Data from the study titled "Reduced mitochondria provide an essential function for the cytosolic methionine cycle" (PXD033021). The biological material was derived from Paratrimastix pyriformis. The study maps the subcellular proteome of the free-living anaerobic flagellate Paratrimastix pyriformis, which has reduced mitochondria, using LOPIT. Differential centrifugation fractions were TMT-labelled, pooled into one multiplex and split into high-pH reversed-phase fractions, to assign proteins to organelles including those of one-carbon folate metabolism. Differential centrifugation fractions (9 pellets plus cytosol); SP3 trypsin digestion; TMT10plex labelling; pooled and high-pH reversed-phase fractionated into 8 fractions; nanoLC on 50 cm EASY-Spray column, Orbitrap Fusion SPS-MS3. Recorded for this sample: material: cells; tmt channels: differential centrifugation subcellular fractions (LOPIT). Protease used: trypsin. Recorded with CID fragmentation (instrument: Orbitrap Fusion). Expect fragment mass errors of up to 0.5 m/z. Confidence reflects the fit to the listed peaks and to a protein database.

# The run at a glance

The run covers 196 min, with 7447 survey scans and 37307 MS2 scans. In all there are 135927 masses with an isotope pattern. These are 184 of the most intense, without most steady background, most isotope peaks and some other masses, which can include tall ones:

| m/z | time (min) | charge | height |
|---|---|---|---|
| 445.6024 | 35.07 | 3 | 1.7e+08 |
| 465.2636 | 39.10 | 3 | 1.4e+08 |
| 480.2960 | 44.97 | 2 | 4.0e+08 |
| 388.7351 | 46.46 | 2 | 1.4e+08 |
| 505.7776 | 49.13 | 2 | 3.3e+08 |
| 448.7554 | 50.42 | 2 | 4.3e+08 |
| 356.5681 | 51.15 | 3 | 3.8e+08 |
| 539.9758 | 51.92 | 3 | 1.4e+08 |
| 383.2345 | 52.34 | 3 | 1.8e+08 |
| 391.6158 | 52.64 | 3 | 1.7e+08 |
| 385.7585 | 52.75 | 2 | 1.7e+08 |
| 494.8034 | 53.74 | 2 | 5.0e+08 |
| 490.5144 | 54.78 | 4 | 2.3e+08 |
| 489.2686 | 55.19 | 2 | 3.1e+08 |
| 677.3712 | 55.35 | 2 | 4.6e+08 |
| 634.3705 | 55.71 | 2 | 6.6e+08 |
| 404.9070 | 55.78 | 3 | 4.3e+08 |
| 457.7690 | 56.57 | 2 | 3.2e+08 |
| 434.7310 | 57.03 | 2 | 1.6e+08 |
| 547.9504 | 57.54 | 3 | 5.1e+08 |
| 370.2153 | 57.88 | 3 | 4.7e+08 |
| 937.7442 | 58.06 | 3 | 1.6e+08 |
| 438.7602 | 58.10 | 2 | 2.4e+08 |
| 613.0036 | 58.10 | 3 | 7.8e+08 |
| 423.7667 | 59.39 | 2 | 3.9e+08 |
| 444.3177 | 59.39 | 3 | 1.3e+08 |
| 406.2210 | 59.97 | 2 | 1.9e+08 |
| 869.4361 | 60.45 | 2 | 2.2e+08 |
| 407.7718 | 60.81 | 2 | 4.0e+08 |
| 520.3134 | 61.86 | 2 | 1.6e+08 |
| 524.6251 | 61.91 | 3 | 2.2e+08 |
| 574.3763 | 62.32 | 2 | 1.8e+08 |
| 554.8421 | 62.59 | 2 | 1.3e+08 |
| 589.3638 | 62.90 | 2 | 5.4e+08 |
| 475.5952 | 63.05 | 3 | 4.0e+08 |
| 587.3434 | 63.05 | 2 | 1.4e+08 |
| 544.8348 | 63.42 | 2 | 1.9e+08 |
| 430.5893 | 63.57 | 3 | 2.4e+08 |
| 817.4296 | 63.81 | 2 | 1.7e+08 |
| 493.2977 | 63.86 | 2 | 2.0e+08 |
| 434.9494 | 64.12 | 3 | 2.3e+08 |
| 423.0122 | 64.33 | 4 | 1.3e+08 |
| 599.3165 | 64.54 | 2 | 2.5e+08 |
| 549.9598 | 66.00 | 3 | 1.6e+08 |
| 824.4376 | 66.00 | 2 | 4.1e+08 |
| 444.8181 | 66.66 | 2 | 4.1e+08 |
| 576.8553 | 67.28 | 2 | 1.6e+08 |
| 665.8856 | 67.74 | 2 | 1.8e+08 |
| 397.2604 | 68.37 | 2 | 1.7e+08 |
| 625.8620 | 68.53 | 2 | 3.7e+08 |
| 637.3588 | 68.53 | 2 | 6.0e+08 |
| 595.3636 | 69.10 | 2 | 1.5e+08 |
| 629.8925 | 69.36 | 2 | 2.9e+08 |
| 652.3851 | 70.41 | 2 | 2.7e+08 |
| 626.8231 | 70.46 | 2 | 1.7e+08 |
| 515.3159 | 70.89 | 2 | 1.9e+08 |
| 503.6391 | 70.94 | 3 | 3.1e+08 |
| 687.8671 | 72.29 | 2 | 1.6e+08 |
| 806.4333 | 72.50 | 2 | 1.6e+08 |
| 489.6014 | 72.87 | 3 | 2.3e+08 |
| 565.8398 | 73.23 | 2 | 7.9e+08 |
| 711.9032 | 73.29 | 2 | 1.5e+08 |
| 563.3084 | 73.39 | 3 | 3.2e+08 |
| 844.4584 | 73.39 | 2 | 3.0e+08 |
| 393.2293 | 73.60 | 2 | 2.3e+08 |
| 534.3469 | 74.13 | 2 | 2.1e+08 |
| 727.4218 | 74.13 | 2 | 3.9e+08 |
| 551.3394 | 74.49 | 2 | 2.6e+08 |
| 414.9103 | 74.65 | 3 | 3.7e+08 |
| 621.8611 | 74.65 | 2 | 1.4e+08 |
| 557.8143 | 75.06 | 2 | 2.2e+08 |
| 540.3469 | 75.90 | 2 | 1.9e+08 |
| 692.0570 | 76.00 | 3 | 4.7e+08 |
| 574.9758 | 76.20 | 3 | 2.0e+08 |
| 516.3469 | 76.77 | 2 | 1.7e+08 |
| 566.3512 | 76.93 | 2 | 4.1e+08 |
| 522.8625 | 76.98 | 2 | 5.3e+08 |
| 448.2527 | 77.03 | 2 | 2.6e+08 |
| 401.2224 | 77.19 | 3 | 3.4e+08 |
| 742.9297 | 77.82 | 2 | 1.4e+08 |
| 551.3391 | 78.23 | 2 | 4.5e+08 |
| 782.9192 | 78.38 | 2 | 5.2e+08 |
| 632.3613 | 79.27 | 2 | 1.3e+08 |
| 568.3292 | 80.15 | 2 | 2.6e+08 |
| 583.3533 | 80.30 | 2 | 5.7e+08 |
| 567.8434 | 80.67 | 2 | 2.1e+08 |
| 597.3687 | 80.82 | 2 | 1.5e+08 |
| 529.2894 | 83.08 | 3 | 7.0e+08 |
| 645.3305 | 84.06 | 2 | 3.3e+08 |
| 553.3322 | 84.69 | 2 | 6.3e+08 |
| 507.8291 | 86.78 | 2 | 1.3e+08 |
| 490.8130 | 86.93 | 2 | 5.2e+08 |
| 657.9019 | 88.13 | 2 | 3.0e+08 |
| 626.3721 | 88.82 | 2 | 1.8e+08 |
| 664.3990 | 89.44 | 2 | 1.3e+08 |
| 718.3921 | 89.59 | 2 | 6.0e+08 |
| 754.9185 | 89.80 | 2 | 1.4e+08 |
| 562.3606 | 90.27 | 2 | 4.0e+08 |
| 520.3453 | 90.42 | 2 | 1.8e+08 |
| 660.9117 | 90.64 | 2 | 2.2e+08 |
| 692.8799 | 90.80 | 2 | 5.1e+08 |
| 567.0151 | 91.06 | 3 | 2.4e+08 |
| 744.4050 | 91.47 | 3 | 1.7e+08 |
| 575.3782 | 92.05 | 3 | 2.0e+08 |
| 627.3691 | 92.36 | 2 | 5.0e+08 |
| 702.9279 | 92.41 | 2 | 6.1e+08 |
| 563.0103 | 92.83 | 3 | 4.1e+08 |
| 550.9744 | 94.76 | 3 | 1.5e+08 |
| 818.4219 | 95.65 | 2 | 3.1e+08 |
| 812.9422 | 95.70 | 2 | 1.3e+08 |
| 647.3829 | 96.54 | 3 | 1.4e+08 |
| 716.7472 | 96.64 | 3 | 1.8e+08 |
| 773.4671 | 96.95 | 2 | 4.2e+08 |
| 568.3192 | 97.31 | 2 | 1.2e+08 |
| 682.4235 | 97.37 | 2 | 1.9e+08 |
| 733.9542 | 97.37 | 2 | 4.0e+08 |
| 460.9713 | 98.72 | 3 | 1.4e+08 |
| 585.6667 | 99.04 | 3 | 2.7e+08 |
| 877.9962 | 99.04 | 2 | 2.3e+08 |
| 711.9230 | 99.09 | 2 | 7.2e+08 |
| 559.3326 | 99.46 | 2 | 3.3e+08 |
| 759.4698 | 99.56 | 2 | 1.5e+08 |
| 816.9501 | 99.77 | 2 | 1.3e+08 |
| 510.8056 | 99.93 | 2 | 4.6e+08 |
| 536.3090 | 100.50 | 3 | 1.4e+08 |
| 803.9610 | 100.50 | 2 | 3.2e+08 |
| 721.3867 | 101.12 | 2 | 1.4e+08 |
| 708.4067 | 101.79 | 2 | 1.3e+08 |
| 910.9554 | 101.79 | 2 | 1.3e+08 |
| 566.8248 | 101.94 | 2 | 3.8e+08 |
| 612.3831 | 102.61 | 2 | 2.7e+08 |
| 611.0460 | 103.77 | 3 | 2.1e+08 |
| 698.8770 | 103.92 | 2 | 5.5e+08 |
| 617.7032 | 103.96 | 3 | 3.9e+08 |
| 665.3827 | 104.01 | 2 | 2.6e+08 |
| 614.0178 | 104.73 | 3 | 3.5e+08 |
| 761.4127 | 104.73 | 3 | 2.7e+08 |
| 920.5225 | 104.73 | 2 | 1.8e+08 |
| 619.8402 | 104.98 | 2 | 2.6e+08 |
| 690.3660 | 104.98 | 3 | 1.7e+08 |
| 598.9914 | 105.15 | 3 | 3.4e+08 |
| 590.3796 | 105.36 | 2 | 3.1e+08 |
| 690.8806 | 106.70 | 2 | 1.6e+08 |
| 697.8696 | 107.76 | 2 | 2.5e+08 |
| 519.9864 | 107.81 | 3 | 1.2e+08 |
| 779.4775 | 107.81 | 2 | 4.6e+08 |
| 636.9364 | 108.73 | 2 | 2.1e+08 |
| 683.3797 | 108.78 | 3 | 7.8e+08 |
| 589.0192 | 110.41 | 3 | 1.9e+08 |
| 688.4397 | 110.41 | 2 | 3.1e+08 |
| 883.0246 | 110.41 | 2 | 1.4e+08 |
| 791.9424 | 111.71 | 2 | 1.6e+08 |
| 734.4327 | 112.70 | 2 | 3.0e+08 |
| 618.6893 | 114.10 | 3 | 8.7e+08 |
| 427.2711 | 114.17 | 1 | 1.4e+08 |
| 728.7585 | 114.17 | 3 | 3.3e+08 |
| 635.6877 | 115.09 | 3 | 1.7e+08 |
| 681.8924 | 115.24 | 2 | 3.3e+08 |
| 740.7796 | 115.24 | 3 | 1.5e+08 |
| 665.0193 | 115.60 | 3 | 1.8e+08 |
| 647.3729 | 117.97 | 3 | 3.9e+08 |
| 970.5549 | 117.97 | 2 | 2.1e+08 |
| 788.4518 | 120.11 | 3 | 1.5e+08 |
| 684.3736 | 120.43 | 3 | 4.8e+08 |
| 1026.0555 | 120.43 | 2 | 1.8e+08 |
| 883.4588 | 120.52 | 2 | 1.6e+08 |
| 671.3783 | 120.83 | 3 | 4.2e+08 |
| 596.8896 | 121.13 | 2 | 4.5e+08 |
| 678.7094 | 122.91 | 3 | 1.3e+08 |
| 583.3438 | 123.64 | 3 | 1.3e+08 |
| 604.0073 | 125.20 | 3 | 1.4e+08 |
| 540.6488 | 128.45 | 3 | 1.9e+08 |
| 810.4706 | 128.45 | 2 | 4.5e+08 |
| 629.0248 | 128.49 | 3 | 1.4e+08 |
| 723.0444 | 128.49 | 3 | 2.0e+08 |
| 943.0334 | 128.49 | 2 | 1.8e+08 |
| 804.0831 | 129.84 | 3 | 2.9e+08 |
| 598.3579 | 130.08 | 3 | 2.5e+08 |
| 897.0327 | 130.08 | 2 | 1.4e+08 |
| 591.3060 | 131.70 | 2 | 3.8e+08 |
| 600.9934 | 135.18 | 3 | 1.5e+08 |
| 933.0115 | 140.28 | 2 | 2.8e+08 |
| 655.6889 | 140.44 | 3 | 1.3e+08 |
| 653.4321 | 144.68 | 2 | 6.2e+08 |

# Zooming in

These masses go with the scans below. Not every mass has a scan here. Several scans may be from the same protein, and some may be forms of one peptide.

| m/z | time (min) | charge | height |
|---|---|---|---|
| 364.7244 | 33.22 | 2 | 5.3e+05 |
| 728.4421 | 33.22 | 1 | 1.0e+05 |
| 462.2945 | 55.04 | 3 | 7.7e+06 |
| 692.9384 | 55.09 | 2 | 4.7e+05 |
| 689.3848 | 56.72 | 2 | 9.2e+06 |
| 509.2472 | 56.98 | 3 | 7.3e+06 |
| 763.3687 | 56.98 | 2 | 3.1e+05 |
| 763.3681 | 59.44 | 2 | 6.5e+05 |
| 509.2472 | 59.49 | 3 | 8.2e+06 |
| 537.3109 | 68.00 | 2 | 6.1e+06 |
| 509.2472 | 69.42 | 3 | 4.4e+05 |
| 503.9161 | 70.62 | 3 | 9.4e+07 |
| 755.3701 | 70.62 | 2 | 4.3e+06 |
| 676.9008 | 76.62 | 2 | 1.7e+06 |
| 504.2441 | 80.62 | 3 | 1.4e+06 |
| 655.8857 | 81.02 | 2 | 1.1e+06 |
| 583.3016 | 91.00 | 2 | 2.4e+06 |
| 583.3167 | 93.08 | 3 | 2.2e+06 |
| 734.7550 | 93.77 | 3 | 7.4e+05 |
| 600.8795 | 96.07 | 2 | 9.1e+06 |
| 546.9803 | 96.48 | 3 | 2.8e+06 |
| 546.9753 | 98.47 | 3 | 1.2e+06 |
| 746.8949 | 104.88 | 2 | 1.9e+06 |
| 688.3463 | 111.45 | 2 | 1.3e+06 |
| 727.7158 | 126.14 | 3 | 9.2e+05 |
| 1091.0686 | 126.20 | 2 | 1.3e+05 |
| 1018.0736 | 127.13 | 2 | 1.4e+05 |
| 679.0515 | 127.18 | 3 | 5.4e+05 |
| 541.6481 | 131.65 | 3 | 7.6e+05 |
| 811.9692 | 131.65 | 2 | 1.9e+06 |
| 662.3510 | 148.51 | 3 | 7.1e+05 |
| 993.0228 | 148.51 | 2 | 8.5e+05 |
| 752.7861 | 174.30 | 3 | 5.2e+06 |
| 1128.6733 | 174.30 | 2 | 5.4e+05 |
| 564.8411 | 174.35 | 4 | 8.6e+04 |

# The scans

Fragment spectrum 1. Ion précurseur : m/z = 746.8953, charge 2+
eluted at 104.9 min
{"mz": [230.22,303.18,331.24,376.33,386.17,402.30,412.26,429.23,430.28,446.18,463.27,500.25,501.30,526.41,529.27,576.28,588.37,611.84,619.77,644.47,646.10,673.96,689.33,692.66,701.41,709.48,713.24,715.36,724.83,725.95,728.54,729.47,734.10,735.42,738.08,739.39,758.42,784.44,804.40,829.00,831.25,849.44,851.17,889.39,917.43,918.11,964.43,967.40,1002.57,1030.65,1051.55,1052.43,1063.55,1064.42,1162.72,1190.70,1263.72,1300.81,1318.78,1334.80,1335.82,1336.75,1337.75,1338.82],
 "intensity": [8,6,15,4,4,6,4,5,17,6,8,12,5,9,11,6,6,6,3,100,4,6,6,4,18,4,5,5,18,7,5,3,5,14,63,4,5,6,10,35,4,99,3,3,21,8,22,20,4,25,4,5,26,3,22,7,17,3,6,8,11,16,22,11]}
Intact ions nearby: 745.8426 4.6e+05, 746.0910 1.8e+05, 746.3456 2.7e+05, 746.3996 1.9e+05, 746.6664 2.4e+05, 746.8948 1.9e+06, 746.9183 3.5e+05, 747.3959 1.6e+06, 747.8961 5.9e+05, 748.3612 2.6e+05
Likeliest peptide: (tmt)-TVVDC(cam)LLC(cam)QR
Posterior probability: 99%
Source protein: histone acetyltransferase (PAPYR_1805, A0ABQ8URD5)
Explained peaks:
463.27	y3
576.28	y4
689.33	y5
849.44	y6
964.43	y7
1063.55	y8
1162.72	y9
331.24	b1
430.28	b2
529.27	b3
644.47	b4
804.40	b5
917.43	b6
1030.65	b7
1190.70	b8
1318.78	b9
446.18	y3-NH3
412.26	b2-H2O
1300.81	b9-H2O
402.30	a2
1002.57	a7
738.08	p-H2O++
1064.42	y8 M+1

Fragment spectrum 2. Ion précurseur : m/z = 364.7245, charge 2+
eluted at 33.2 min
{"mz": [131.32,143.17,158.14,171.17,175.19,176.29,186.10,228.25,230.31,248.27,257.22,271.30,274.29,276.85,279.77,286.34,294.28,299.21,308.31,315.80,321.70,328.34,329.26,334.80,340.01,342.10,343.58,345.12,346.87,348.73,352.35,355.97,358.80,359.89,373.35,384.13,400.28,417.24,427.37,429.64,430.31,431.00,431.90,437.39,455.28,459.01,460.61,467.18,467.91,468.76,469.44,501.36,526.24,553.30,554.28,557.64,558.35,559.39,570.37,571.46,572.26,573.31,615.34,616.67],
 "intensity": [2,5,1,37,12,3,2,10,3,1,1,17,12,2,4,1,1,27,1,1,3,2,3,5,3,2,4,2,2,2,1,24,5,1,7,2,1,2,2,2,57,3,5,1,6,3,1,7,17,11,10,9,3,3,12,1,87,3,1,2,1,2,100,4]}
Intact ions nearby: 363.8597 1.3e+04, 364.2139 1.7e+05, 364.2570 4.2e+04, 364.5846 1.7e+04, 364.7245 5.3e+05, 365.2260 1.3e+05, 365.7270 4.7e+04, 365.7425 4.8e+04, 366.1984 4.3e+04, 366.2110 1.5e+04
Likeliest peptide: IGGAGVVR
Posterior probability: 99%
Source protein: 40S ribosomal protein S5-2 (PAPYR_2054, A0ABQ8UT22)
Explained peaks:
175.19	y1
274.29	y2
373.35	y3
430.31	y4
501.36	y5
558.35	y6
615.34	y7
171.17	b2
228.25	b3
299.21	b4
455.28	b6
554.28	b7
143.17	a2
355.97	p-H2O++
559.39	y6 M+1

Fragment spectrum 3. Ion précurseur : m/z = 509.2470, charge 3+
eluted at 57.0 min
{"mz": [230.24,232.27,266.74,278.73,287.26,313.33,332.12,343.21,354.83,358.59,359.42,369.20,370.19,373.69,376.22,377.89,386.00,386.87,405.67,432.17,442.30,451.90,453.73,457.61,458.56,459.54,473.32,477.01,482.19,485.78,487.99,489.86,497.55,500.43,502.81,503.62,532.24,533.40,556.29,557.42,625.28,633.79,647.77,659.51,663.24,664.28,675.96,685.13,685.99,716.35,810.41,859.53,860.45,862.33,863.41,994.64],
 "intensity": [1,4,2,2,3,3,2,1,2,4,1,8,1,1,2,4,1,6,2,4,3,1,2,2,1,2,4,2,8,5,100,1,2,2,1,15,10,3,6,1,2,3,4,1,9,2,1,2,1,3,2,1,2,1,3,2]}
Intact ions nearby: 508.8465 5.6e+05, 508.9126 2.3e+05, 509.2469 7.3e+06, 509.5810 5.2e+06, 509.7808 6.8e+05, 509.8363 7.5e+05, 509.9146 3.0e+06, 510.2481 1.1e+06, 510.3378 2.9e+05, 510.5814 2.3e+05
Likeliest peptide: (tmt)-LVNC(cam)M(ox)MYHGR
Posterior probability: 99%
Source protein: 40S ribosomal protein S5-2 (PAPYR_2054, A0ABQ8UT22)
Explained peaks:
369.20	y3
532.24	y4
266.74	y4++
663.24	y5
405.67	y6++
485.78	y7++
442.30	b2
556.29	b3
716.35	b4
863.41	b5
432.17	b5++
647.77	b8++
503.62	p-H2O+++
370.19	y3 M+1
533.40	y4 M+1
557.42	b3 M+1
664.28	y5 M+1

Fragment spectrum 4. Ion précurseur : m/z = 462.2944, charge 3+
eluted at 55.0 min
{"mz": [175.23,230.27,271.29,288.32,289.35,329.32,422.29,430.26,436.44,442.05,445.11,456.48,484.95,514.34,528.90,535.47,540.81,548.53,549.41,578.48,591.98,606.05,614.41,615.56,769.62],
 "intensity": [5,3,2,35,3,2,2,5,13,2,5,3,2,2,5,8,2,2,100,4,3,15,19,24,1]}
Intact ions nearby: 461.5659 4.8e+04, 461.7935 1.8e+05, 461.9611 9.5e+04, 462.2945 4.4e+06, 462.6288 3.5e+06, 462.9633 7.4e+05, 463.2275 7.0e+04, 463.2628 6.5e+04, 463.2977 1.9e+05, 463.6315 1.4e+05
Likeliest peptide: (tmt)-VANK(tmt)PEIR
Posterior probability: 90%
Source protein: (d)CMP kinase (PAPYR_1204, A0ABQ8USD4)
Explained peaks:
175.23	y1
288.32	y2
528.90	y7++
329.32	b1
549.41	b6++
606.05	b7++
271.29	y2-NH3
436.44	y5++ or b4++
456.48	p-H2O+++

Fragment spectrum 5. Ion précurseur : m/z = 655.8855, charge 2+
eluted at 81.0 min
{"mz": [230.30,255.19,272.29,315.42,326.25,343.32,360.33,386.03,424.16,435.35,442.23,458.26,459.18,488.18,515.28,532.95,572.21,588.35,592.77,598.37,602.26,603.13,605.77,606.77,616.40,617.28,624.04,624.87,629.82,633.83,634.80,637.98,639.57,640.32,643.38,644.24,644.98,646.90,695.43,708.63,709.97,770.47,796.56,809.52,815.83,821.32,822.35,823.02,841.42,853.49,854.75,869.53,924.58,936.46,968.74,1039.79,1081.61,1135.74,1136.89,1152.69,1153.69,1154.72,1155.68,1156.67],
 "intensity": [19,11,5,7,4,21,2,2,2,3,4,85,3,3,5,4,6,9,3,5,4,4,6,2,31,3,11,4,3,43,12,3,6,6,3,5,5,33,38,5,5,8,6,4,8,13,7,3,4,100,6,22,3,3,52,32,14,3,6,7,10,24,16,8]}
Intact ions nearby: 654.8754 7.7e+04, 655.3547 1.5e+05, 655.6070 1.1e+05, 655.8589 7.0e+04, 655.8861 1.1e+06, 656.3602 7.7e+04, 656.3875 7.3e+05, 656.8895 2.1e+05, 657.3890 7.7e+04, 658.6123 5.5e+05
Likeliest peptide: (tmt)-LDGTPGVVAPR
Posterior probability: 99%
Source protein: StAR-related lipid transfer protein (PAPYR_10141, A0ABQ8UAG4)
Explained peaks:
272.29	y2
442.23	y4
695.43	y7
796.56	y8
853.49	y9
458.26	b2
515.28	b3
616.40	b4
770.47	b6
869.53	b7
1039.79	b9
255.19	y2-NH3
326.25	y3-NH3
315.42	a1
588.35	a4
343.32	b1 or y3
968.74	y10 or b8
646.90	p-H2O++
459.18	b2 M+1
617.28	b4 M+1

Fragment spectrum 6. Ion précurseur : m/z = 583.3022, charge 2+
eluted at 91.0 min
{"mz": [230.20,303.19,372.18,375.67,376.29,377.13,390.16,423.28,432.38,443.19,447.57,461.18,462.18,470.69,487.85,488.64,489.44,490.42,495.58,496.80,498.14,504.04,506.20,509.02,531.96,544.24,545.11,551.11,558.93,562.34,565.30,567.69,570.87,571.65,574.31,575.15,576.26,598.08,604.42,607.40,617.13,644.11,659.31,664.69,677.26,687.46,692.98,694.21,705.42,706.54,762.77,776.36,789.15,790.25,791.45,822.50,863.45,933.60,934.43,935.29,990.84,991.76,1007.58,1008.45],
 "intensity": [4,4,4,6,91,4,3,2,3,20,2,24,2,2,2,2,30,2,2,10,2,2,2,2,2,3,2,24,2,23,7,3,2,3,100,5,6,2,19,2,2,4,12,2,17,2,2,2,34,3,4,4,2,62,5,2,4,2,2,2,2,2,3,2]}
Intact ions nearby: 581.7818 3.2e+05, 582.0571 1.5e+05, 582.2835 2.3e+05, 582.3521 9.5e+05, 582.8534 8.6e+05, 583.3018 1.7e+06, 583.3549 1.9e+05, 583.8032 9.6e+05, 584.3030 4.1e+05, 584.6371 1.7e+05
Likeliest peptide: (ac)-MESATDIK(tmt)
Posterior probability: 99%
Source protein: 40S ribosomal protein S5-2 (PAPYR_2054, A0ABQ8UT22)
Explained peaks:
376.29	y1
489.44	y2
604.42	y3
705.42	y4
863.45	y6
432.38	y6++
496.80	y7++
303.19	b2
390.16	b3
461.18	b4
562.34	b5
677.26	b6
790.25	b7
687.46	y4-H2O
372.18	b3-H2O
443.19	b4-H2O
544.24	b5-H2O
659.31	b6-H2O
574.31	p-H2O++
377.13	y1 M+1
462.18	b4 M+1
490.42	y2 M+1
545.11	b5-H2O M+1
706.54	y4 M+1

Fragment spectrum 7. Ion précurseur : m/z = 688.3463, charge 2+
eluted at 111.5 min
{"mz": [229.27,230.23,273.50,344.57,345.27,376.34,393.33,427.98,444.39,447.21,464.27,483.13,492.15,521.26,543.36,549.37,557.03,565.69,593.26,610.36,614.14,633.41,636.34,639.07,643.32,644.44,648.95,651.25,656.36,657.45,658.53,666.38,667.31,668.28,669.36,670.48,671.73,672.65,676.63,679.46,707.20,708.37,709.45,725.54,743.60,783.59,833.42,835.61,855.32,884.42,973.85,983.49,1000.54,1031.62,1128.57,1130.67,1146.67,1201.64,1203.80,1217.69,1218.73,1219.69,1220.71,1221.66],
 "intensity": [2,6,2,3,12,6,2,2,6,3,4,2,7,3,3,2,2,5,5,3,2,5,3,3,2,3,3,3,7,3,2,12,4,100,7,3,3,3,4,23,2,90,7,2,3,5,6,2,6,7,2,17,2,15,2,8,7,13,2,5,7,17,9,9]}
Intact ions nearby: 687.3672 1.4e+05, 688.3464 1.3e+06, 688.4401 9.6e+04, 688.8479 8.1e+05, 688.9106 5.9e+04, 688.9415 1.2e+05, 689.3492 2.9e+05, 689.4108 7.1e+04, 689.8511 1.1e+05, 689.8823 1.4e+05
Likeliest peptide: (tmt)-DFTDFQFAR
Posterior probability: 99%
Source protein: StAR-related lipid transfer protein (PAPYR_10141, A0ABQ8UAG4)
Explained peaks:
393.33	y3
521.26	y4
668.28	y5
884.42	y7
1031.62	y8
345.27	b1
492.15	b2
593.26	b3
708.37	b4
855.32	b5
983.49	b6
1130.67	b7
1201.64	b8
229.27	y2-NH3
651.25	y5-NH3
464.27	a2
679.46	p-H2O++
669.36	y5 M+1
709.45	b4 M+1

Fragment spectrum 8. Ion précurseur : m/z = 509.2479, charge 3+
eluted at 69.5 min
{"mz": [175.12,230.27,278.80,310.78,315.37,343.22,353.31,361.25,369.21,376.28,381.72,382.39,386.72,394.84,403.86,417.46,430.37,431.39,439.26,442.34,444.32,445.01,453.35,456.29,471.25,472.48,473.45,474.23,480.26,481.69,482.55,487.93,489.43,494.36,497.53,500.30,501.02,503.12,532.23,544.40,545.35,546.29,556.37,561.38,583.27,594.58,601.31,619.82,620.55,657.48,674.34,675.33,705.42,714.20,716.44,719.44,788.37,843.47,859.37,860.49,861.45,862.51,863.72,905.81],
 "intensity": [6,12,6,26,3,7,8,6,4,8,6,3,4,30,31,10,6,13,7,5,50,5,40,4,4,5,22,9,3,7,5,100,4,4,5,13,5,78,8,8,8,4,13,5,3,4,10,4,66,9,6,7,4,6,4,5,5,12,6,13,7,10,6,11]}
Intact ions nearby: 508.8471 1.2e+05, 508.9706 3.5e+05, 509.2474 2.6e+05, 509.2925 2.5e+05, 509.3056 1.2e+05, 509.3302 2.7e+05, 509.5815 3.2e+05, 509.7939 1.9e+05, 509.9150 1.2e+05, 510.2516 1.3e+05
The same precursor as scan 3, but 13 min later. A modification may sit on another residue here, which would move the fragments between the two sites. Recurring here: that scan's b2, b3, b4, y3 and y4.
Likeliest peptide: (tmt)-LVNC(cam)MM(ox)YHGR
Posterior probability: 55%
Other contenders: (tmt)-LVNC(cam)M(ox)MYHGR, 35%
The peaks do not settle the modification site.
Source protein: 40S ribosomal protein S5-2 (PAPYR_2054, A0ABQ8UT22)
Explained peaks, assuming the first:
175.12	y1
369.21	y3
532.23	y4
343.22	b1
442.34	b2
556.37	b3
716.44	b4
503.12	p-H2O+++

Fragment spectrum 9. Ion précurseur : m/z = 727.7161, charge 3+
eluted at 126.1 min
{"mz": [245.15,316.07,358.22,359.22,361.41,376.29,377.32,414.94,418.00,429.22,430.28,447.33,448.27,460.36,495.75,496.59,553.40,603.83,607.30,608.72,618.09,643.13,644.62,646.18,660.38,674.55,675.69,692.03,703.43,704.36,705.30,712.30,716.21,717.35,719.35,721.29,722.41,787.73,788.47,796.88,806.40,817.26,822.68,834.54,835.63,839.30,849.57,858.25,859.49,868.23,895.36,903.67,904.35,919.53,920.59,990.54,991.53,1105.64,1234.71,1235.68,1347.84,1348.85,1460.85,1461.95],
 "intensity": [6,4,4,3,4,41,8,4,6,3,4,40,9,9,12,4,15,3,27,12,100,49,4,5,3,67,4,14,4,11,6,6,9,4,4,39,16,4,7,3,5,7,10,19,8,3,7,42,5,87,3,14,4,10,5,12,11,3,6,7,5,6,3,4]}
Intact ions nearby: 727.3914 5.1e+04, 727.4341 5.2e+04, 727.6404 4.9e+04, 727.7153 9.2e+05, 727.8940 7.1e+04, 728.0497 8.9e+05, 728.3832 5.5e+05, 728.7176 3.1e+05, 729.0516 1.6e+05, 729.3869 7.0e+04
Likeliest peptide: (tmt)-TVSEC(cam)LADELINC(cam)AK(tmt)
Posterior probability: 99%
Source protein: 40S ribosomal protein S5-2 (PAPYR_2054, A0ABQ8UT22)
Explained peaks:
376.29	y1
447.33	y2
607.30	y3
721.29	y4
361.41	y4++
834.54	y5
418.00	y5++
806.40	b5
919.53	b6
460.36	b6++
990.54	b7
495.75	b7++
1105.64	b8
553.40	b8++
1234.71	b9
618.09	b9++
674.55	b10++
1460.85	b11
868.23	b13++
903.67	b14++
358.22	y1-H2O
429.22	y2-H2O
703.43	y4-H2O
704.36	y4-NH3
608.72	b9-H2O++
377.32	y1 M+1
448.27	y2 M+1
705.30	y4-NH3 M+1
722.41	y4 M+1
835.63	y5 M+1
920.59	b6 M+1
1461.95	b11 M+1

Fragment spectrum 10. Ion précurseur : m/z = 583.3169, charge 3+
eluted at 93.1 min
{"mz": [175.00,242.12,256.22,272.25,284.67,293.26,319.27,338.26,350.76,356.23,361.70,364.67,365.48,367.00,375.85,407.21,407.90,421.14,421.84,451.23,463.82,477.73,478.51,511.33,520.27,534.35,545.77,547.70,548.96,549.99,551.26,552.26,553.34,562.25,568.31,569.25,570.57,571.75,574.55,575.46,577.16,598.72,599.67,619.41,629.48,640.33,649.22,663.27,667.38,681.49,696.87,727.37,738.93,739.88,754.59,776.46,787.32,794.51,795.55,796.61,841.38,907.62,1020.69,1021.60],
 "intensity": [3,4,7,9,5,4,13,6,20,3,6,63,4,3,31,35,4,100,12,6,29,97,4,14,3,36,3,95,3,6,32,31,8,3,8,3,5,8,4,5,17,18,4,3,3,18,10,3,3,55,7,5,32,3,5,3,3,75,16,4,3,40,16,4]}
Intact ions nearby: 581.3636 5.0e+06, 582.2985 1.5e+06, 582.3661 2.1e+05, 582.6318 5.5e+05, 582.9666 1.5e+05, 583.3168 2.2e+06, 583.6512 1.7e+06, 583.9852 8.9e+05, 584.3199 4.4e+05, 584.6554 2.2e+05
Likeliest peptide: (tmt)-GSHGC(cam)LLLETIYR
Posterior probability: 99%
Source protein: histone acetyltransferase (PAPYR_1805, A0ABQ8URD5)
Explained peaks:
338.26	y2
451.23	y3
681.49	y5
794.51	y6
907.62	y7
1020.69	y8
619.41	y10++
511.33	b3
256.22	b3++
568.31	b4
284.67	b4++
364.67	b5++
841.38	b6
421.14	b6++
477.73	b7++
534.35	b8++
598.72	b9++
649.22	b10++
776.46	y6-H2O
356.23	b2-H2O
640.33	b10-H2O++
569.25	b4 M+1
795.55	y6 M+1
1021.60	y8 M+1

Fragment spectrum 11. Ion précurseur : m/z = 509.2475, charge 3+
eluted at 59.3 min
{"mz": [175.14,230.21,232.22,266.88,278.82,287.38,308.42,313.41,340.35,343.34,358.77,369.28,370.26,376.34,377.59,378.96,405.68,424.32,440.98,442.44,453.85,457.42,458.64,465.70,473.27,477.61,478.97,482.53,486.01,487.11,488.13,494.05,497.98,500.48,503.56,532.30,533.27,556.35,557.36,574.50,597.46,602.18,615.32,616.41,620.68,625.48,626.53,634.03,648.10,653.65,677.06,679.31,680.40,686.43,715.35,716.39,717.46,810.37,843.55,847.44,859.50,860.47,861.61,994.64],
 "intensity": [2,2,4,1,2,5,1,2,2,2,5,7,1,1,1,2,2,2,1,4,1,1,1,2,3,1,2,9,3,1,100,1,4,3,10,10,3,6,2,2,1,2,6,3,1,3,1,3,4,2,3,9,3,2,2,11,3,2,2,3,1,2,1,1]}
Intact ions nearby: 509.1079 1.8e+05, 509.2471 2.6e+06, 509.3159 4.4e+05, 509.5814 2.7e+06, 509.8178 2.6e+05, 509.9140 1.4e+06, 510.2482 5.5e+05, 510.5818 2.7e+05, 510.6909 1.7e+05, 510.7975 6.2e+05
The same precursor as scan 3, but 2 min later. A modification may sit on another residue here, which would move the fragments between the two sites. Shared peaks include that scan's b2, b3, b4, y3 and y4.
Likeliest peptide: (tmt)-LVNC(cam)MM(ox)YHGR
Posterior probability: 99%
Source protein: 40S ribosomal protein S5-2 (PAPYR_2054, A0ABQ8UT22)
Explained peaks:
232.22	y2
369.28	y3
532.30	y4
679.31	y5
810.37	y6
343.34	b1
442.44	b2
556.35	b3
716.39	b4
847.44	b5
497.98	b6++
503.56	p-H2O+++
370.26	y3 M+1
533.27	y4 M+1
557.36	b3 M+1
680.40	y5 M+1
717.46	b4 M+1

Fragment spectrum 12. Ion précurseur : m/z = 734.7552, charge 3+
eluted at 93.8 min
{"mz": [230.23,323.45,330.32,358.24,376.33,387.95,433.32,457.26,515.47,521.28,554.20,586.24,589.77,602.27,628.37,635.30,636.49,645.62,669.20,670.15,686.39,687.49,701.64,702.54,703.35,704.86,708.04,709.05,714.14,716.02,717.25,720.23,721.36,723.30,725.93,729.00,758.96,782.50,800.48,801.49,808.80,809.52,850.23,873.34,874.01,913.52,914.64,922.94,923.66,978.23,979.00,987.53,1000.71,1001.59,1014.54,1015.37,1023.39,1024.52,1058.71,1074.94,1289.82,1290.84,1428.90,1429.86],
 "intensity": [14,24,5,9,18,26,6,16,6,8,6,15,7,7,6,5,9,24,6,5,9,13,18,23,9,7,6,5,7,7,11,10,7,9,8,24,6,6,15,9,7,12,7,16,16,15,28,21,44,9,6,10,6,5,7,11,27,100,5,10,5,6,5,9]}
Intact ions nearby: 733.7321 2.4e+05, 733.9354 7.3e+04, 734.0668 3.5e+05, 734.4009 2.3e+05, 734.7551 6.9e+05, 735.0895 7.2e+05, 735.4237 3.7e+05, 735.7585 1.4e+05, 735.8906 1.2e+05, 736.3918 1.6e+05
Likeliest peptide: (tmt)-QVETLISGAGGADEIRK(tmt)
Posterior probability: 99%
Source protein: Uncharacterized protein (PAPYR_3173, A0ABQ8US47)
Explained peaks:
376.33	y1
323.45	y3++
387.95	y4++
1289.82	y11
873.34	y15++
922.94	y16++
358.24	b1
457.26	b2
586.24	b3
687.49	b4
800.48	b5
913.52	b6
1000.71	b7
1428.90	b13
515.47	y2-NH3
628.37	y3-NH3
636.49	y11-H2O++
782.50	b5-H2O
330.32	a1
645.62	y3 or y11++
729.00	p-H2O+++
801.49	b5 M+1

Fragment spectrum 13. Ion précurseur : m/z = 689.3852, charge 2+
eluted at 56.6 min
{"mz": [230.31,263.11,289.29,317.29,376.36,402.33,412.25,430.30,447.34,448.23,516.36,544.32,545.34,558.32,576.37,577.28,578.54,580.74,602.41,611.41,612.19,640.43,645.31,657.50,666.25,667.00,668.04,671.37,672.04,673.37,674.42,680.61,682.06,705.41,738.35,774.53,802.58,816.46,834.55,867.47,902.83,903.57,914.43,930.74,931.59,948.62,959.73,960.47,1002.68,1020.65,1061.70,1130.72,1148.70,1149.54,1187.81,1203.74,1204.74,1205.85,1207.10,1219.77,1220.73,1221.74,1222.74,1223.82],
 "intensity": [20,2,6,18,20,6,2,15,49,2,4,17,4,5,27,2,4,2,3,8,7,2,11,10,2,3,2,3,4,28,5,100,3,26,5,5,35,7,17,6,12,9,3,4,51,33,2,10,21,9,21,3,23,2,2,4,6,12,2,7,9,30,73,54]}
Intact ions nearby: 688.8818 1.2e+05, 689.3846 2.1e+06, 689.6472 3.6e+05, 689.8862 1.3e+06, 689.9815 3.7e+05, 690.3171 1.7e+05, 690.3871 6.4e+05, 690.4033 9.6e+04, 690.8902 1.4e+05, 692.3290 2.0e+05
Likeliest peptide: (tmt)-SLNEEEAK(tmt)
Posterior probability: 99%
Source protein: Uncharacterized protein (PAPYR_3173, A0ABQ8US47)
Explained peaks:
376.36	y1
447.34	y2
576.37	y3
705.41	y4
834.55	y5
948.62	y6
1061.70	y7
317.29	b1
430.30	b2
544.32	b3
673.37	b4
802.58	b5
931.59	b6
1002.68	b7
558.32	y3-H2O
816.46	y5-H2O
412.25	b2-H2O
914.43	b6-NH3
289.29	a1
402.33	a2
516.36	a3
774.53	a5
903.57	a6
680.61	p-H2O++
448.23	y2 M+1
545.34	b3 M+1
577.28	y3 M+1
674.42	b4 M+1

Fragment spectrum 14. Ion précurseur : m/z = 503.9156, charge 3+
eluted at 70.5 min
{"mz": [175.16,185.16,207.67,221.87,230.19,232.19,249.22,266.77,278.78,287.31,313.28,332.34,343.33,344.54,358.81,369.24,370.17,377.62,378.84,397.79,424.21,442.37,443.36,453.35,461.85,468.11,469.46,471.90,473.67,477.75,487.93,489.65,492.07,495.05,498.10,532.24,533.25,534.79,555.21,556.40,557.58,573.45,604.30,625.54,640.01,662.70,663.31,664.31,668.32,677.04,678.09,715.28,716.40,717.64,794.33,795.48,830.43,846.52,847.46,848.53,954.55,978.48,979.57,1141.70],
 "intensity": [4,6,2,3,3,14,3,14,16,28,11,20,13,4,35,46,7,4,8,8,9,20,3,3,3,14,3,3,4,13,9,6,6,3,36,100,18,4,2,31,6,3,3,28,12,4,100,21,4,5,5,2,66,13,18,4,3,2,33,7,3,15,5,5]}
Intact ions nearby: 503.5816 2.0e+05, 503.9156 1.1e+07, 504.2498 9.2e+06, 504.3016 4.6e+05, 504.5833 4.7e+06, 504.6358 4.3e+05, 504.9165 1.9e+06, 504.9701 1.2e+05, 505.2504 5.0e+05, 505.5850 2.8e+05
Relative to scan 3, this peptide measures about 15.99 Da lighter. Shared peaks include scan 3's b2, b3, b4, y3, y4, y4++ and y5. Shifted by that mass, divided by the ion's charge: scan 3's b5 to 847.46, b5++ to 424.21, b8++ to 640.01, y6++ to 397.79, y7++ to 477.75.
Likeliest peptide: (tmt)-LVNC(cam)MMYHGR
Posterior probability: 99%
Source protein: 40S ribosomal protein S5-2 (PAPYR_2054, A0ABQ8UT22)
Explained peaks:
175.16	y1
232.19	y2
369.24	y3
185.16	y3++
532.24	y4
266.77	y4++
663.31	y5
332.34	y5++
794.33	y6
397.79	y6++
477.75	y7++
534.79	y8++
343.33	b1
442.37	b2
556.40	b3
278.78	b3++
716.40	b4
358.81	b4++
847.46	b5
424.21	b5++
978.48	b6
1141.70	b7
640.01	b8++
668.32	b9++
830.43	b5-NH3
498.10	p-H2O+++
370.17	y3 M+1
443.36	b2 M+1
533.25	y4 M+1
557.58	b3 M+1
664.31	y5 M+1
795.48	y6 M+1
848.53	b5 M+1
979.57	b6 M+1

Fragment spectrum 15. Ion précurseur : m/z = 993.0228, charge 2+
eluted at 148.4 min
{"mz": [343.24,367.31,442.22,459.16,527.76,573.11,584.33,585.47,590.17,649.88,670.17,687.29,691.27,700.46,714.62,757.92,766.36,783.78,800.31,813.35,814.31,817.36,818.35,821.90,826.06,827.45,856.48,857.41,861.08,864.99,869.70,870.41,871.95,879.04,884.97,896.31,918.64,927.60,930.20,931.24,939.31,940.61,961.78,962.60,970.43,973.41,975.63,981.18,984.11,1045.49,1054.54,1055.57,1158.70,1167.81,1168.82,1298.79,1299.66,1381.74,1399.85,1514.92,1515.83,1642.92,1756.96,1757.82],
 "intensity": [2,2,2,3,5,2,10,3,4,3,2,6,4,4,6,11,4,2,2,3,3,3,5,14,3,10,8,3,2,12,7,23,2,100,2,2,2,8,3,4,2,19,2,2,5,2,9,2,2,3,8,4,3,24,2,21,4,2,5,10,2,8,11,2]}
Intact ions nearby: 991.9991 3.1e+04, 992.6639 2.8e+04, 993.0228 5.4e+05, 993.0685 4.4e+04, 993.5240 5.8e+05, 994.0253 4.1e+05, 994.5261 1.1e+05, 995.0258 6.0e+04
Likeliest peptide: (tmt)-HAFEIINLMTDQNPI
Posterior probability: 99%
Source protein: 40S ribosomal protein S5-2 (PAPYR_2054, A0ABQ8UT22)
Explained peaks:
343.24	y3
687.29	y6
818.35	y7
1045.49	y9
1158.70	y10
367.31	b1
714.62	b4
827.45	b5
940.61	b6
1054.54	b7
1167.81	b8
584.33	b8++
1298.79	b9
1399.85	b10
1514.92	b11
757.92	b11++
1642.92	b12
821.90	b12++
1756.96	b13
879.04	b13++
927.60	b14++
1381.74	b10-H2O
1055.57	b7 M+1
1168.82	b8 M+1
1299.66	b9 M+1
1515.83	b11 M+1
1757.82	b13 M+1

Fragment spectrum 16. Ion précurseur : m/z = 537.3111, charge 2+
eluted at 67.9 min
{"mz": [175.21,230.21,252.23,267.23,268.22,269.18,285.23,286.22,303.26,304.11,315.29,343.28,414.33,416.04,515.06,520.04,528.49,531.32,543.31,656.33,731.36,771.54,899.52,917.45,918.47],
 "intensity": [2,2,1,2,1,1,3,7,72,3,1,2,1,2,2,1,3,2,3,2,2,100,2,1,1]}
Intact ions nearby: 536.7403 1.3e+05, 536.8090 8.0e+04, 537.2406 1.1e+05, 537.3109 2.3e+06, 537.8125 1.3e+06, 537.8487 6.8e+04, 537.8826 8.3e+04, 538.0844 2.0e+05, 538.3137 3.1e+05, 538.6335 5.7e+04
Likeliest peptide: (tmt)-IAELDQR
Posterior probability: 90%
Source protein: Uncharacterized protein (PAPYR_3173, A0ABQ8US47)
Explained peaks:
175.21	y1
303.26	y2
531.32	y4
731.36	y6
343.28	b1
414.33	b2
543.31	b3
656.33	b4
771.54	b5
899.52	b6
285.23	y2-H2O
286.22	y2-NH3
315.29	a1
528.49	p-H2O++

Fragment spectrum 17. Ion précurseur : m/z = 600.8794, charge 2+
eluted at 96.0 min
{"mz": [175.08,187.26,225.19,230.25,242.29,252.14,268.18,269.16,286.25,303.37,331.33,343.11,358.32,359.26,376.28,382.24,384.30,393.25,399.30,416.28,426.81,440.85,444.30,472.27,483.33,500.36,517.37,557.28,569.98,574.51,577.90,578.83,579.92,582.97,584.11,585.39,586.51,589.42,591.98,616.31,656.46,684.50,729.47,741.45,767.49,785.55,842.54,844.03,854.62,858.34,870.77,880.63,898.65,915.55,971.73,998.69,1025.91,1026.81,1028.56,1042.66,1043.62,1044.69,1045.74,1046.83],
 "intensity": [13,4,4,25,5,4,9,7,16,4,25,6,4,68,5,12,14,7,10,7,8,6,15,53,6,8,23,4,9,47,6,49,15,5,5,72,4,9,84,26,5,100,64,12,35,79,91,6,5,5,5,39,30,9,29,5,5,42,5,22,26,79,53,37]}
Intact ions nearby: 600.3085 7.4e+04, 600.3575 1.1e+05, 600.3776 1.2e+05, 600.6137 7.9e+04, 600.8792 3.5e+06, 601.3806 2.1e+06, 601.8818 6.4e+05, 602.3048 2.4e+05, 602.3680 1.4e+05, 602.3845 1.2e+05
Likeliest peptide: (tmt)-EILVTLQR
Posterior probability: 99%
Source protein: (d)CMP kinase (PAPYR_1204, A0ABQ8USD4)
Explained peaks:
175.08	y1
303.37	y2
416.28	y3
517.37	y4
616.31	y5
729.47	y6
842.54	y7
359.26	b1
472.27	b2
585.39	b3
684.50	b4
785.55	b5
898.65	b6
1026.81	b7
286.25	y2-NH3
399.30	y3-NH3
500.36	y4-NH3
767.49	b5-H2O
880.63	b6-H2O
331.33	a1
444.30	a2
557.28	a3
656.46	a4
998.69	a7
591.98	p-H2O++
586.51	b3 M+1

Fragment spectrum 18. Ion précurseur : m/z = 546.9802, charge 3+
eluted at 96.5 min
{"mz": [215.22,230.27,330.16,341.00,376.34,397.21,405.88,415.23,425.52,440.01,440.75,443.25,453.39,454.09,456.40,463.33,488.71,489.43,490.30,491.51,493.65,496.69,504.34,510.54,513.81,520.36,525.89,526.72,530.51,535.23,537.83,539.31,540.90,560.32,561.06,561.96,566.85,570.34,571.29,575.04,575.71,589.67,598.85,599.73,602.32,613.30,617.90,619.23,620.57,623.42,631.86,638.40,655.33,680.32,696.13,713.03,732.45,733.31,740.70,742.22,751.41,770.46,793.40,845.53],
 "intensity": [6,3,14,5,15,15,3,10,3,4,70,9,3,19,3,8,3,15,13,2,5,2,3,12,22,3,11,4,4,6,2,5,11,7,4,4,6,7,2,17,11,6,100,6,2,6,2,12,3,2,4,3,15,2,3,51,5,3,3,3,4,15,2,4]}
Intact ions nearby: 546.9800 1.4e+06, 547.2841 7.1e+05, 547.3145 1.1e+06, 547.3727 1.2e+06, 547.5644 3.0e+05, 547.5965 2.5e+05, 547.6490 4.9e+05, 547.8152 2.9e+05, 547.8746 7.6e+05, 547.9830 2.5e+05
Likeliest peptide: VDDIGLTDHIALK(tmt)
Posterior probability: 99%
Source protein: 40S ribosomal protein S5-2 (PAPYR_2054, A0ABQ8UT22)
Explained peaks:
376.34	y1
489.43	y2
463.33	y6++
513.81	y7++
570.34	y8++
598.85	y9++
655.33	y10++
713.03	y11++
770.46	y12++
215.22	b2
330.16	b3
443.25	b4
613.30	b6
575.71	b11++
415.23	b8++ or a4

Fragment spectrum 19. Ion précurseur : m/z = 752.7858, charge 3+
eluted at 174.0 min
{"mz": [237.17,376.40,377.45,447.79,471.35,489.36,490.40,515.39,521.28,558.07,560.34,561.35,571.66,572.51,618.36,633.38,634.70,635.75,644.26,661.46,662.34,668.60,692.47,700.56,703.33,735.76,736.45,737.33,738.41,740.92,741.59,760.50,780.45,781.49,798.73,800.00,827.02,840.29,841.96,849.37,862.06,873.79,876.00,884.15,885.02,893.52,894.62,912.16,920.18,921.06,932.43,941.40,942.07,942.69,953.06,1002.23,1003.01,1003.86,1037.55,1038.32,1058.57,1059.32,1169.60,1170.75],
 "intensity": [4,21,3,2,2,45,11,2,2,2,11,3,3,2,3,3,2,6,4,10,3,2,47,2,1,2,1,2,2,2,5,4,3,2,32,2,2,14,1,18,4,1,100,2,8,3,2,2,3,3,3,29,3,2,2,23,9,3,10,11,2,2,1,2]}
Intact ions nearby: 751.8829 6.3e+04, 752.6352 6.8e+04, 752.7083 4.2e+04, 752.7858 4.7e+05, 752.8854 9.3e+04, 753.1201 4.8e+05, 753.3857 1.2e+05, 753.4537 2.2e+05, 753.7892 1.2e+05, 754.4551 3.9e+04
Likeliest peptide: (tmt)-LMTDQNPIQILVTAIK(tmt)
Posterior probability: 99%
Source protein: 40S ribosomal protein S5-2 (PAPYR_2054, A0ABQ8UT22)
Explained peaks:
376.40	y1
489.36	y2
560.34	y3
661.46	y4
760.50	y5
558.07	y8++
932.43	b6
635.75	b9++
692.47	b10++
798.73	b12++
849.37	b13++
941.40	b15++
471.35	y2-H2O
840.29	b13-H2O++
377.45	y1 M+1
490.40	y2 M+1
561.35	y3 M+1

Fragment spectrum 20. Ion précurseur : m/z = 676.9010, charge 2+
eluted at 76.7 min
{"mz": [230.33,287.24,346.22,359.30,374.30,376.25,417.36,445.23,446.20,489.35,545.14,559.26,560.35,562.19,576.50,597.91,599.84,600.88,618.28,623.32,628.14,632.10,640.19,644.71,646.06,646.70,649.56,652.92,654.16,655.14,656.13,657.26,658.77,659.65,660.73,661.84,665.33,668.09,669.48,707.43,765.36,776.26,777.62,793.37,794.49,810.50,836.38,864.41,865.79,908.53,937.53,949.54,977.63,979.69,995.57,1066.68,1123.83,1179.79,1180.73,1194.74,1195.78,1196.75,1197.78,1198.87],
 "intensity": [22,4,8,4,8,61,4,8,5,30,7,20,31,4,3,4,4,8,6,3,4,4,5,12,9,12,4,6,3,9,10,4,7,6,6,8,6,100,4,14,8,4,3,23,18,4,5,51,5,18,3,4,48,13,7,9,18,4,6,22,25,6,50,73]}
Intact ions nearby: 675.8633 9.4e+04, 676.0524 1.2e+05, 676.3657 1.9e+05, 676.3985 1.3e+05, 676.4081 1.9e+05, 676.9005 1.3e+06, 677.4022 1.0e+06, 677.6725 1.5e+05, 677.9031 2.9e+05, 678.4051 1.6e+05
Likeliest peptide: (tmt)-GSANSFAIK(tmt)
Posterior probability: 99%
Source protein: 40S ribosomal protein S5-2 (PAPYR_2054, A0ABQ8UT22)
Explained peaks:
376.25	y1
489.35	y2
560.35	y3
707.43	y4
794.49	y5
908.53	y6
979.69	y7
1066.68	y8
287.24	b1
374.30	b2
445.23	b3
559.26	b4
793.37	b6
864.41	b7
977.63	b8
359.30	y1-NH3
776.26	b6-NH3
346.22	a2
417.36	a3
618.28	a5
765.36	a6
836.38	a7
949.54	a8
668.09	p-H2O++

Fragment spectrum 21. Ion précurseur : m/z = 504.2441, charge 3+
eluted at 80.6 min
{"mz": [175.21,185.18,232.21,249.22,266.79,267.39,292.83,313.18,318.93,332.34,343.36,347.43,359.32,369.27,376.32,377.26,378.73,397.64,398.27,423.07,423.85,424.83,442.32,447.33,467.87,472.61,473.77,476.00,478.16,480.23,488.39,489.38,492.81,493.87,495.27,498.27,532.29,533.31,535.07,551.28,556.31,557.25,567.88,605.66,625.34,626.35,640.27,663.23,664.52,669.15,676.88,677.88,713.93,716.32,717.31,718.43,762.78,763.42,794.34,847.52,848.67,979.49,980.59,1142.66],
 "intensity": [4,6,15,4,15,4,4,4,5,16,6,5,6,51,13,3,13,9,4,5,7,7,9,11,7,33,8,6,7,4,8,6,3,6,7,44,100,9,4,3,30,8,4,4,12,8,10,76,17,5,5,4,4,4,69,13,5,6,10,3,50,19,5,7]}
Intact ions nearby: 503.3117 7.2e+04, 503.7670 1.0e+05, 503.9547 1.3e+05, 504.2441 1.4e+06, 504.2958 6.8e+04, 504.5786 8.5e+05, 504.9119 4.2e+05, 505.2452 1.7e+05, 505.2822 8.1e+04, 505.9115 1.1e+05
Compared with scan 14, this peptide measures about 0.99 Da heavier. The peaks in common include scan 14's y3, y3++, y4, y4++, y5, y5++, y6 and y6++.
Likeliest peptide: (tmt)-LVN(deam)C(cam)MMYHGR
Posterior probability: 99%
Source protein: 40S ribosomal protein S5-2 (PAPYR_2054, A0ABQ8UT22)
Explained peaks:
175.21	y1
232.21	y2
369.27	y3
185.18	y3++
532.29	y4
266.79	y4++
663.23	y5
332.34	y5++
794.34	y6
397.64	y6++
343.36	b1
442.32	b2
717.31	b4
979.49	b6
1142.66	b7
640.27	b8++
498.27	p-H2O+++
533.31	y4 M+1
718.43	b4 M+1
980.59	b6 M+1

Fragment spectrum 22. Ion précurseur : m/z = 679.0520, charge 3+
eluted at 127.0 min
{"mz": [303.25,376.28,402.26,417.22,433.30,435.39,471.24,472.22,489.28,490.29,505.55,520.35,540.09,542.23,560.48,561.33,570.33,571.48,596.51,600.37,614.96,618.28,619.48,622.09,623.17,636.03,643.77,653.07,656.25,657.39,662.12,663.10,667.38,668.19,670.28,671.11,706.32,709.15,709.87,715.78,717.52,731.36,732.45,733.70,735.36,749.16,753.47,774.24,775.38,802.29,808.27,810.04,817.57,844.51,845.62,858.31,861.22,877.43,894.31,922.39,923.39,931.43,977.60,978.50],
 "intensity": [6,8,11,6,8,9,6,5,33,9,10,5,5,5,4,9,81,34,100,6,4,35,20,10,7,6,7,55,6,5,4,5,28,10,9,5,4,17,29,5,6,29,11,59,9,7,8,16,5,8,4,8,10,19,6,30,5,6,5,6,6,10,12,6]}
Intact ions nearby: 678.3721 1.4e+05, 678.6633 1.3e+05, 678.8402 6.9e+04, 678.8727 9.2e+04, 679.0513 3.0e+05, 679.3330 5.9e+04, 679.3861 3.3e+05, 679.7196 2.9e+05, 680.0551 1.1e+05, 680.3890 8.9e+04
Likeliest peptide: (tmt)-GSPVPPLDQALIESVQR
Posterior probability: 99%
Source protein: histone acetyltransferase (PAPYR_1805, A0ABQ8URD5)
Explained peaks:
303.25	y2
402.26	y3
489.28	y4
618.28	y5
731.36	y6
844.51	y7
733.70	y13++
570.33	b4
667.38	b5
877.43	b7
596.51	b10++
653.07	b11++
709.87	b12++
817.57	b14++
931.43	b16++
600.37	y5-H2O
774.24	b13++ or y14-H2O++
490.29	y4 M+1
571.48	b4 M+1
668.19	b5 M+1
732.45	y6 M+1
845.62	y7 M+1

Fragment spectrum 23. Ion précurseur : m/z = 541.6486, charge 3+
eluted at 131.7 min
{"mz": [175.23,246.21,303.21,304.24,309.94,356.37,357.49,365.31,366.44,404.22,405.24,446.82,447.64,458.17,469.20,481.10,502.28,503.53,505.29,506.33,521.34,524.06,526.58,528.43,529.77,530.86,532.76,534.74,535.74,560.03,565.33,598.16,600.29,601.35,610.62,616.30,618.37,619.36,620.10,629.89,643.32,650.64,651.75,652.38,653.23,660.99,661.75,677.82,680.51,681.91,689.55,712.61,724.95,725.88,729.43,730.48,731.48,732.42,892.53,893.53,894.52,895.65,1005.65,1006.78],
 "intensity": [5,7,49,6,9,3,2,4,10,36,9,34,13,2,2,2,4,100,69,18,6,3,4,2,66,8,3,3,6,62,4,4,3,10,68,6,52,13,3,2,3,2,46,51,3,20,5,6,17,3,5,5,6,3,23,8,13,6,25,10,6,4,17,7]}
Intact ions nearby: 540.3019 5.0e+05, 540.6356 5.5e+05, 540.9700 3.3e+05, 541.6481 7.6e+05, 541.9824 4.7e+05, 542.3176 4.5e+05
Likeliest peptide: (tmt)-IDASLYLITTGAR
Posterior probability: 99%
Source protein: 40S ribosomal protein S5-2 (PAPYR_2054, A0ABQ8UT22)
Explained peaks:
175.23	y1
246.21	y2
303.21	y3
404.22	y4
505.29	y5
618.37	y6
309.94	y6++
731.48	y7
366.44	y7++
616.30	b4
729.43	b5
892.53	b6
446.82	b6++
1005.65	b7
503.53	b7++
560.03	b8++
610.62	b9++
660.99	b10++
689.55	b11++
724.95	b12++
680.51	b11-H2O++
601.35	b9-H2O++ or y6-NH3
405.24	y4 M+1
506.33	y5 M+1
619.36	y6 M+1
730.48	b5 M+1
732.42	y7 M+1
893.53	b6 M+1
1006.78	b7 M+1

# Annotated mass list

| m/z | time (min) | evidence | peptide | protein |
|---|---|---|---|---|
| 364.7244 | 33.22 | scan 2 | IGGAGVVR | 40S ribosomal protein S5-2 (A0ABQ8UT22) |
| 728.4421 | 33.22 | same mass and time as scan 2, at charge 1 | IGGAGVVR | 40S ribosomal protein S5-2 (A0ABQ8UT22) |
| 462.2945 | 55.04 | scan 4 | (tmt)-VANK(tmt)PEIR | (d)CMP kinase (A0ABQ8USD4) |
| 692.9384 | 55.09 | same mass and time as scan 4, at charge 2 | (tmt)-VANK(tmt)PEIR | (d)CMP kinase (A0ABQ8USD4) |
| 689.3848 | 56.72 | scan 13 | (tmt)-SLNEEEAK(tmt) | Uncharacterized protein (A0ABQ8US47) |
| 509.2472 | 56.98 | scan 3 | (tmt)-LVNC(cam)M(ox)MYHGR | 40S ribosomal protein S5-2 (A0ABQ8UT22) |
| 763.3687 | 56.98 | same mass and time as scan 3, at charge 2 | (tmt)-LVNC(cam)M(ox)MYHGR | 40S ribosomal protein S5-2 (A0ABQ8UT22) |
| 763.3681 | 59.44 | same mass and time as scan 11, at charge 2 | (tmt)-LVNC(cam)MM(ox)YHGR | 40S ribosomal protein S5-2 (A0ABQ8UT22) |
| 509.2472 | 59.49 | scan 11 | (tmt)-LVNC(cam)MM(ox)YHGR | 40S ribosomal protein S5-2 (A0ABQ8UT22) |
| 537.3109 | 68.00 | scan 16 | (tmt)-IAELDQR | Uncharacterized protein (A0ABQ8US47) |
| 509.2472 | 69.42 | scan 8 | (tmt)-LVNC(cam)MM(ox)YHGR (site uncertain) | 40S ribosomal protein S5-2 (A0ABQ8UT22) |
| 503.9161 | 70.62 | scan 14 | (tmt)-LVNC(cam)MMYHGR | 40S ribosomal protein S5-2 (A0ABQ8UT22) |
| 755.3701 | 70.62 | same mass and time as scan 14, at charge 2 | (tmt)-LVNC(cam)MMYHGR | 40S ribosomal protein S5-2 (A0ABQ8UT22) |
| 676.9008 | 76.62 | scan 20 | (tmt)-GSANSFAIK(tmt) | 40S ribosomal protein S5-2 (A0ABQ8UT22) |
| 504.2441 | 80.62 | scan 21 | (tmt)-LVN(deam)C(cam)MMYHGR | 40S ribosomal protein S5-2 (A0ABQ8UT22) |
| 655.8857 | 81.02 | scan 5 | (tmt)-LDGTPGVVAPR | StAR-related lipid transfer protein (A0ABQ8UAG4) |
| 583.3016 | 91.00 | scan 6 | (ac)-MESATDIK(tmt) | 40S ribosomal protein S5-2 (A0ABQ8UT22) |
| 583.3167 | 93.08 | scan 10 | (tmt)-GSHGC(cam)LLLETIYR | histone acetyltransferase (A0ABQ8URD5) |
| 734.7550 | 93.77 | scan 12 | (tmt)-QVETLISGAGGADEIRK(tmt) | Uncharacterized protein (A0ABQ8US47) |
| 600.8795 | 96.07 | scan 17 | (tmt)-EILVTLQR | (d)CMP kinase (A0ABQ8USD4) |
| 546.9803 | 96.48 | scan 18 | VDDIGLTDHIALK(tmt) | 40S ribosomal protein S5-2 (A0ABQ8UT22) |
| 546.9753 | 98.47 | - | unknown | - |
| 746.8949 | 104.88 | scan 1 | (tmt)-TVVDC(cam)LLC(cam)QR | histone acetyltransferase (A0ABQ8URD5) |
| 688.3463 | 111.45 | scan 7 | (tmt)-DFTDFQFAR | StAR-related lipid transfer protein (A0ABQ8UAG4) |
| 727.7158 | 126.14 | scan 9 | (tmt)-TVSEC(cam)LADELINC(cam)AK(tmt) | 40S ribosomal protein S5-2 (A0ABQ8UT22) |
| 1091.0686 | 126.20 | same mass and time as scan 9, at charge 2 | (tmt)-TVSEC(cam)LADELINC(cam)AK(tmt) | 40S ribosomal protein S5-2 (A0ABQ8UT22) |
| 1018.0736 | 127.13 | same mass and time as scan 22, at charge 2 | (tmt)-GSPVPPLDQALIESVQR | histone acetyltransferase (A0ABQ8URD5) |
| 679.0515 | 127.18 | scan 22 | (tmt)-GSPVPPLDQALIESVQR | histone acetyltransferase (A0ABQ8URD5) |
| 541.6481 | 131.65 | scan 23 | (tmt)-IDASLYLITTGAR | 40S ribosomal protein S5-2 (A0ABQ8UT22) |
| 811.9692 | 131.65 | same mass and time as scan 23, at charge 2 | (tmt)-IDASLYLITTGAR | 40S ribosomal protein S5-2 (A0ABQ8UT22) |
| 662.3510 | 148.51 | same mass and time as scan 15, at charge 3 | (tmt)-HAFEIINLMTDQNPI | 40S ribosomal protein S5-2 (A0ABQ8UT22) |
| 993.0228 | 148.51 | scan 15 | (tmt)-HAFEIINLMTDQNPI | 40S ribosomal protein S5-2 (A0ABQ8UT22) |
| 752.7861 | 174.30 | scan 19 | (tmt)-LMTDQNPIQILVTAIK(tmt) | 40S ribosomal protein S5-2 (A0ABQ8UT22) |
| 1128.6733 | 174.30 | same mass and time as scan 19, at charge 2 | (tmt)-LMTDQNPIQILVTAIK(tmt) | 40S ribosomal protein S5-2 (A0ABQ8UT22) |
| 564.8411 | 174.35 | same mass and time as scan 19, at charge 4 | (tmt)-LMTDQNPIQILVTAIK(tmt) | 40S ribosomal protein S5-2 (A0ABQ8UT22) |

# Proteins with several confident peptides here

- Scans 1, 10 and 22: 3 peptides of histone acetyltransferase (PAPYR_1805, A0ABQ8URD5). These scans cover residues 250-262, 286-295 and 304-320 of its 406 residues.
- Scans 2, 3, 6, 8, 9, 11, 14, 15, 18, 19, 20, 21 and 23: 9 peptides of 40S ribosomal protein S5-2 (PAPYR_2054, A0ABQ8UT22). These scans cover residues 1-8, 20-32, 61-70, 84-106, 117-124, 136-148 and 157-180 of its 193 residues.
- Scans 4 and 17: 2 peptides of (d)CMP kinase (PAPYR_1204, A0ABQ8USD4). These scans cover residues 101-116 of its 233 residues.
- Scans 5 and 7: 2 peptides of StAR-related lipid transfer protein (PAPYR_10141, A0ABQ8UAG4). These scans cover residues 95-103 and 216-226 of its 227 residues.
- Scans 12, 13 and 16: 3 peptides of Uncharacterized protein (PAPYR_3173, A0ABQ8US47). These scans cover residues 18-24, 27-43 and 100-107 of its 114 residues.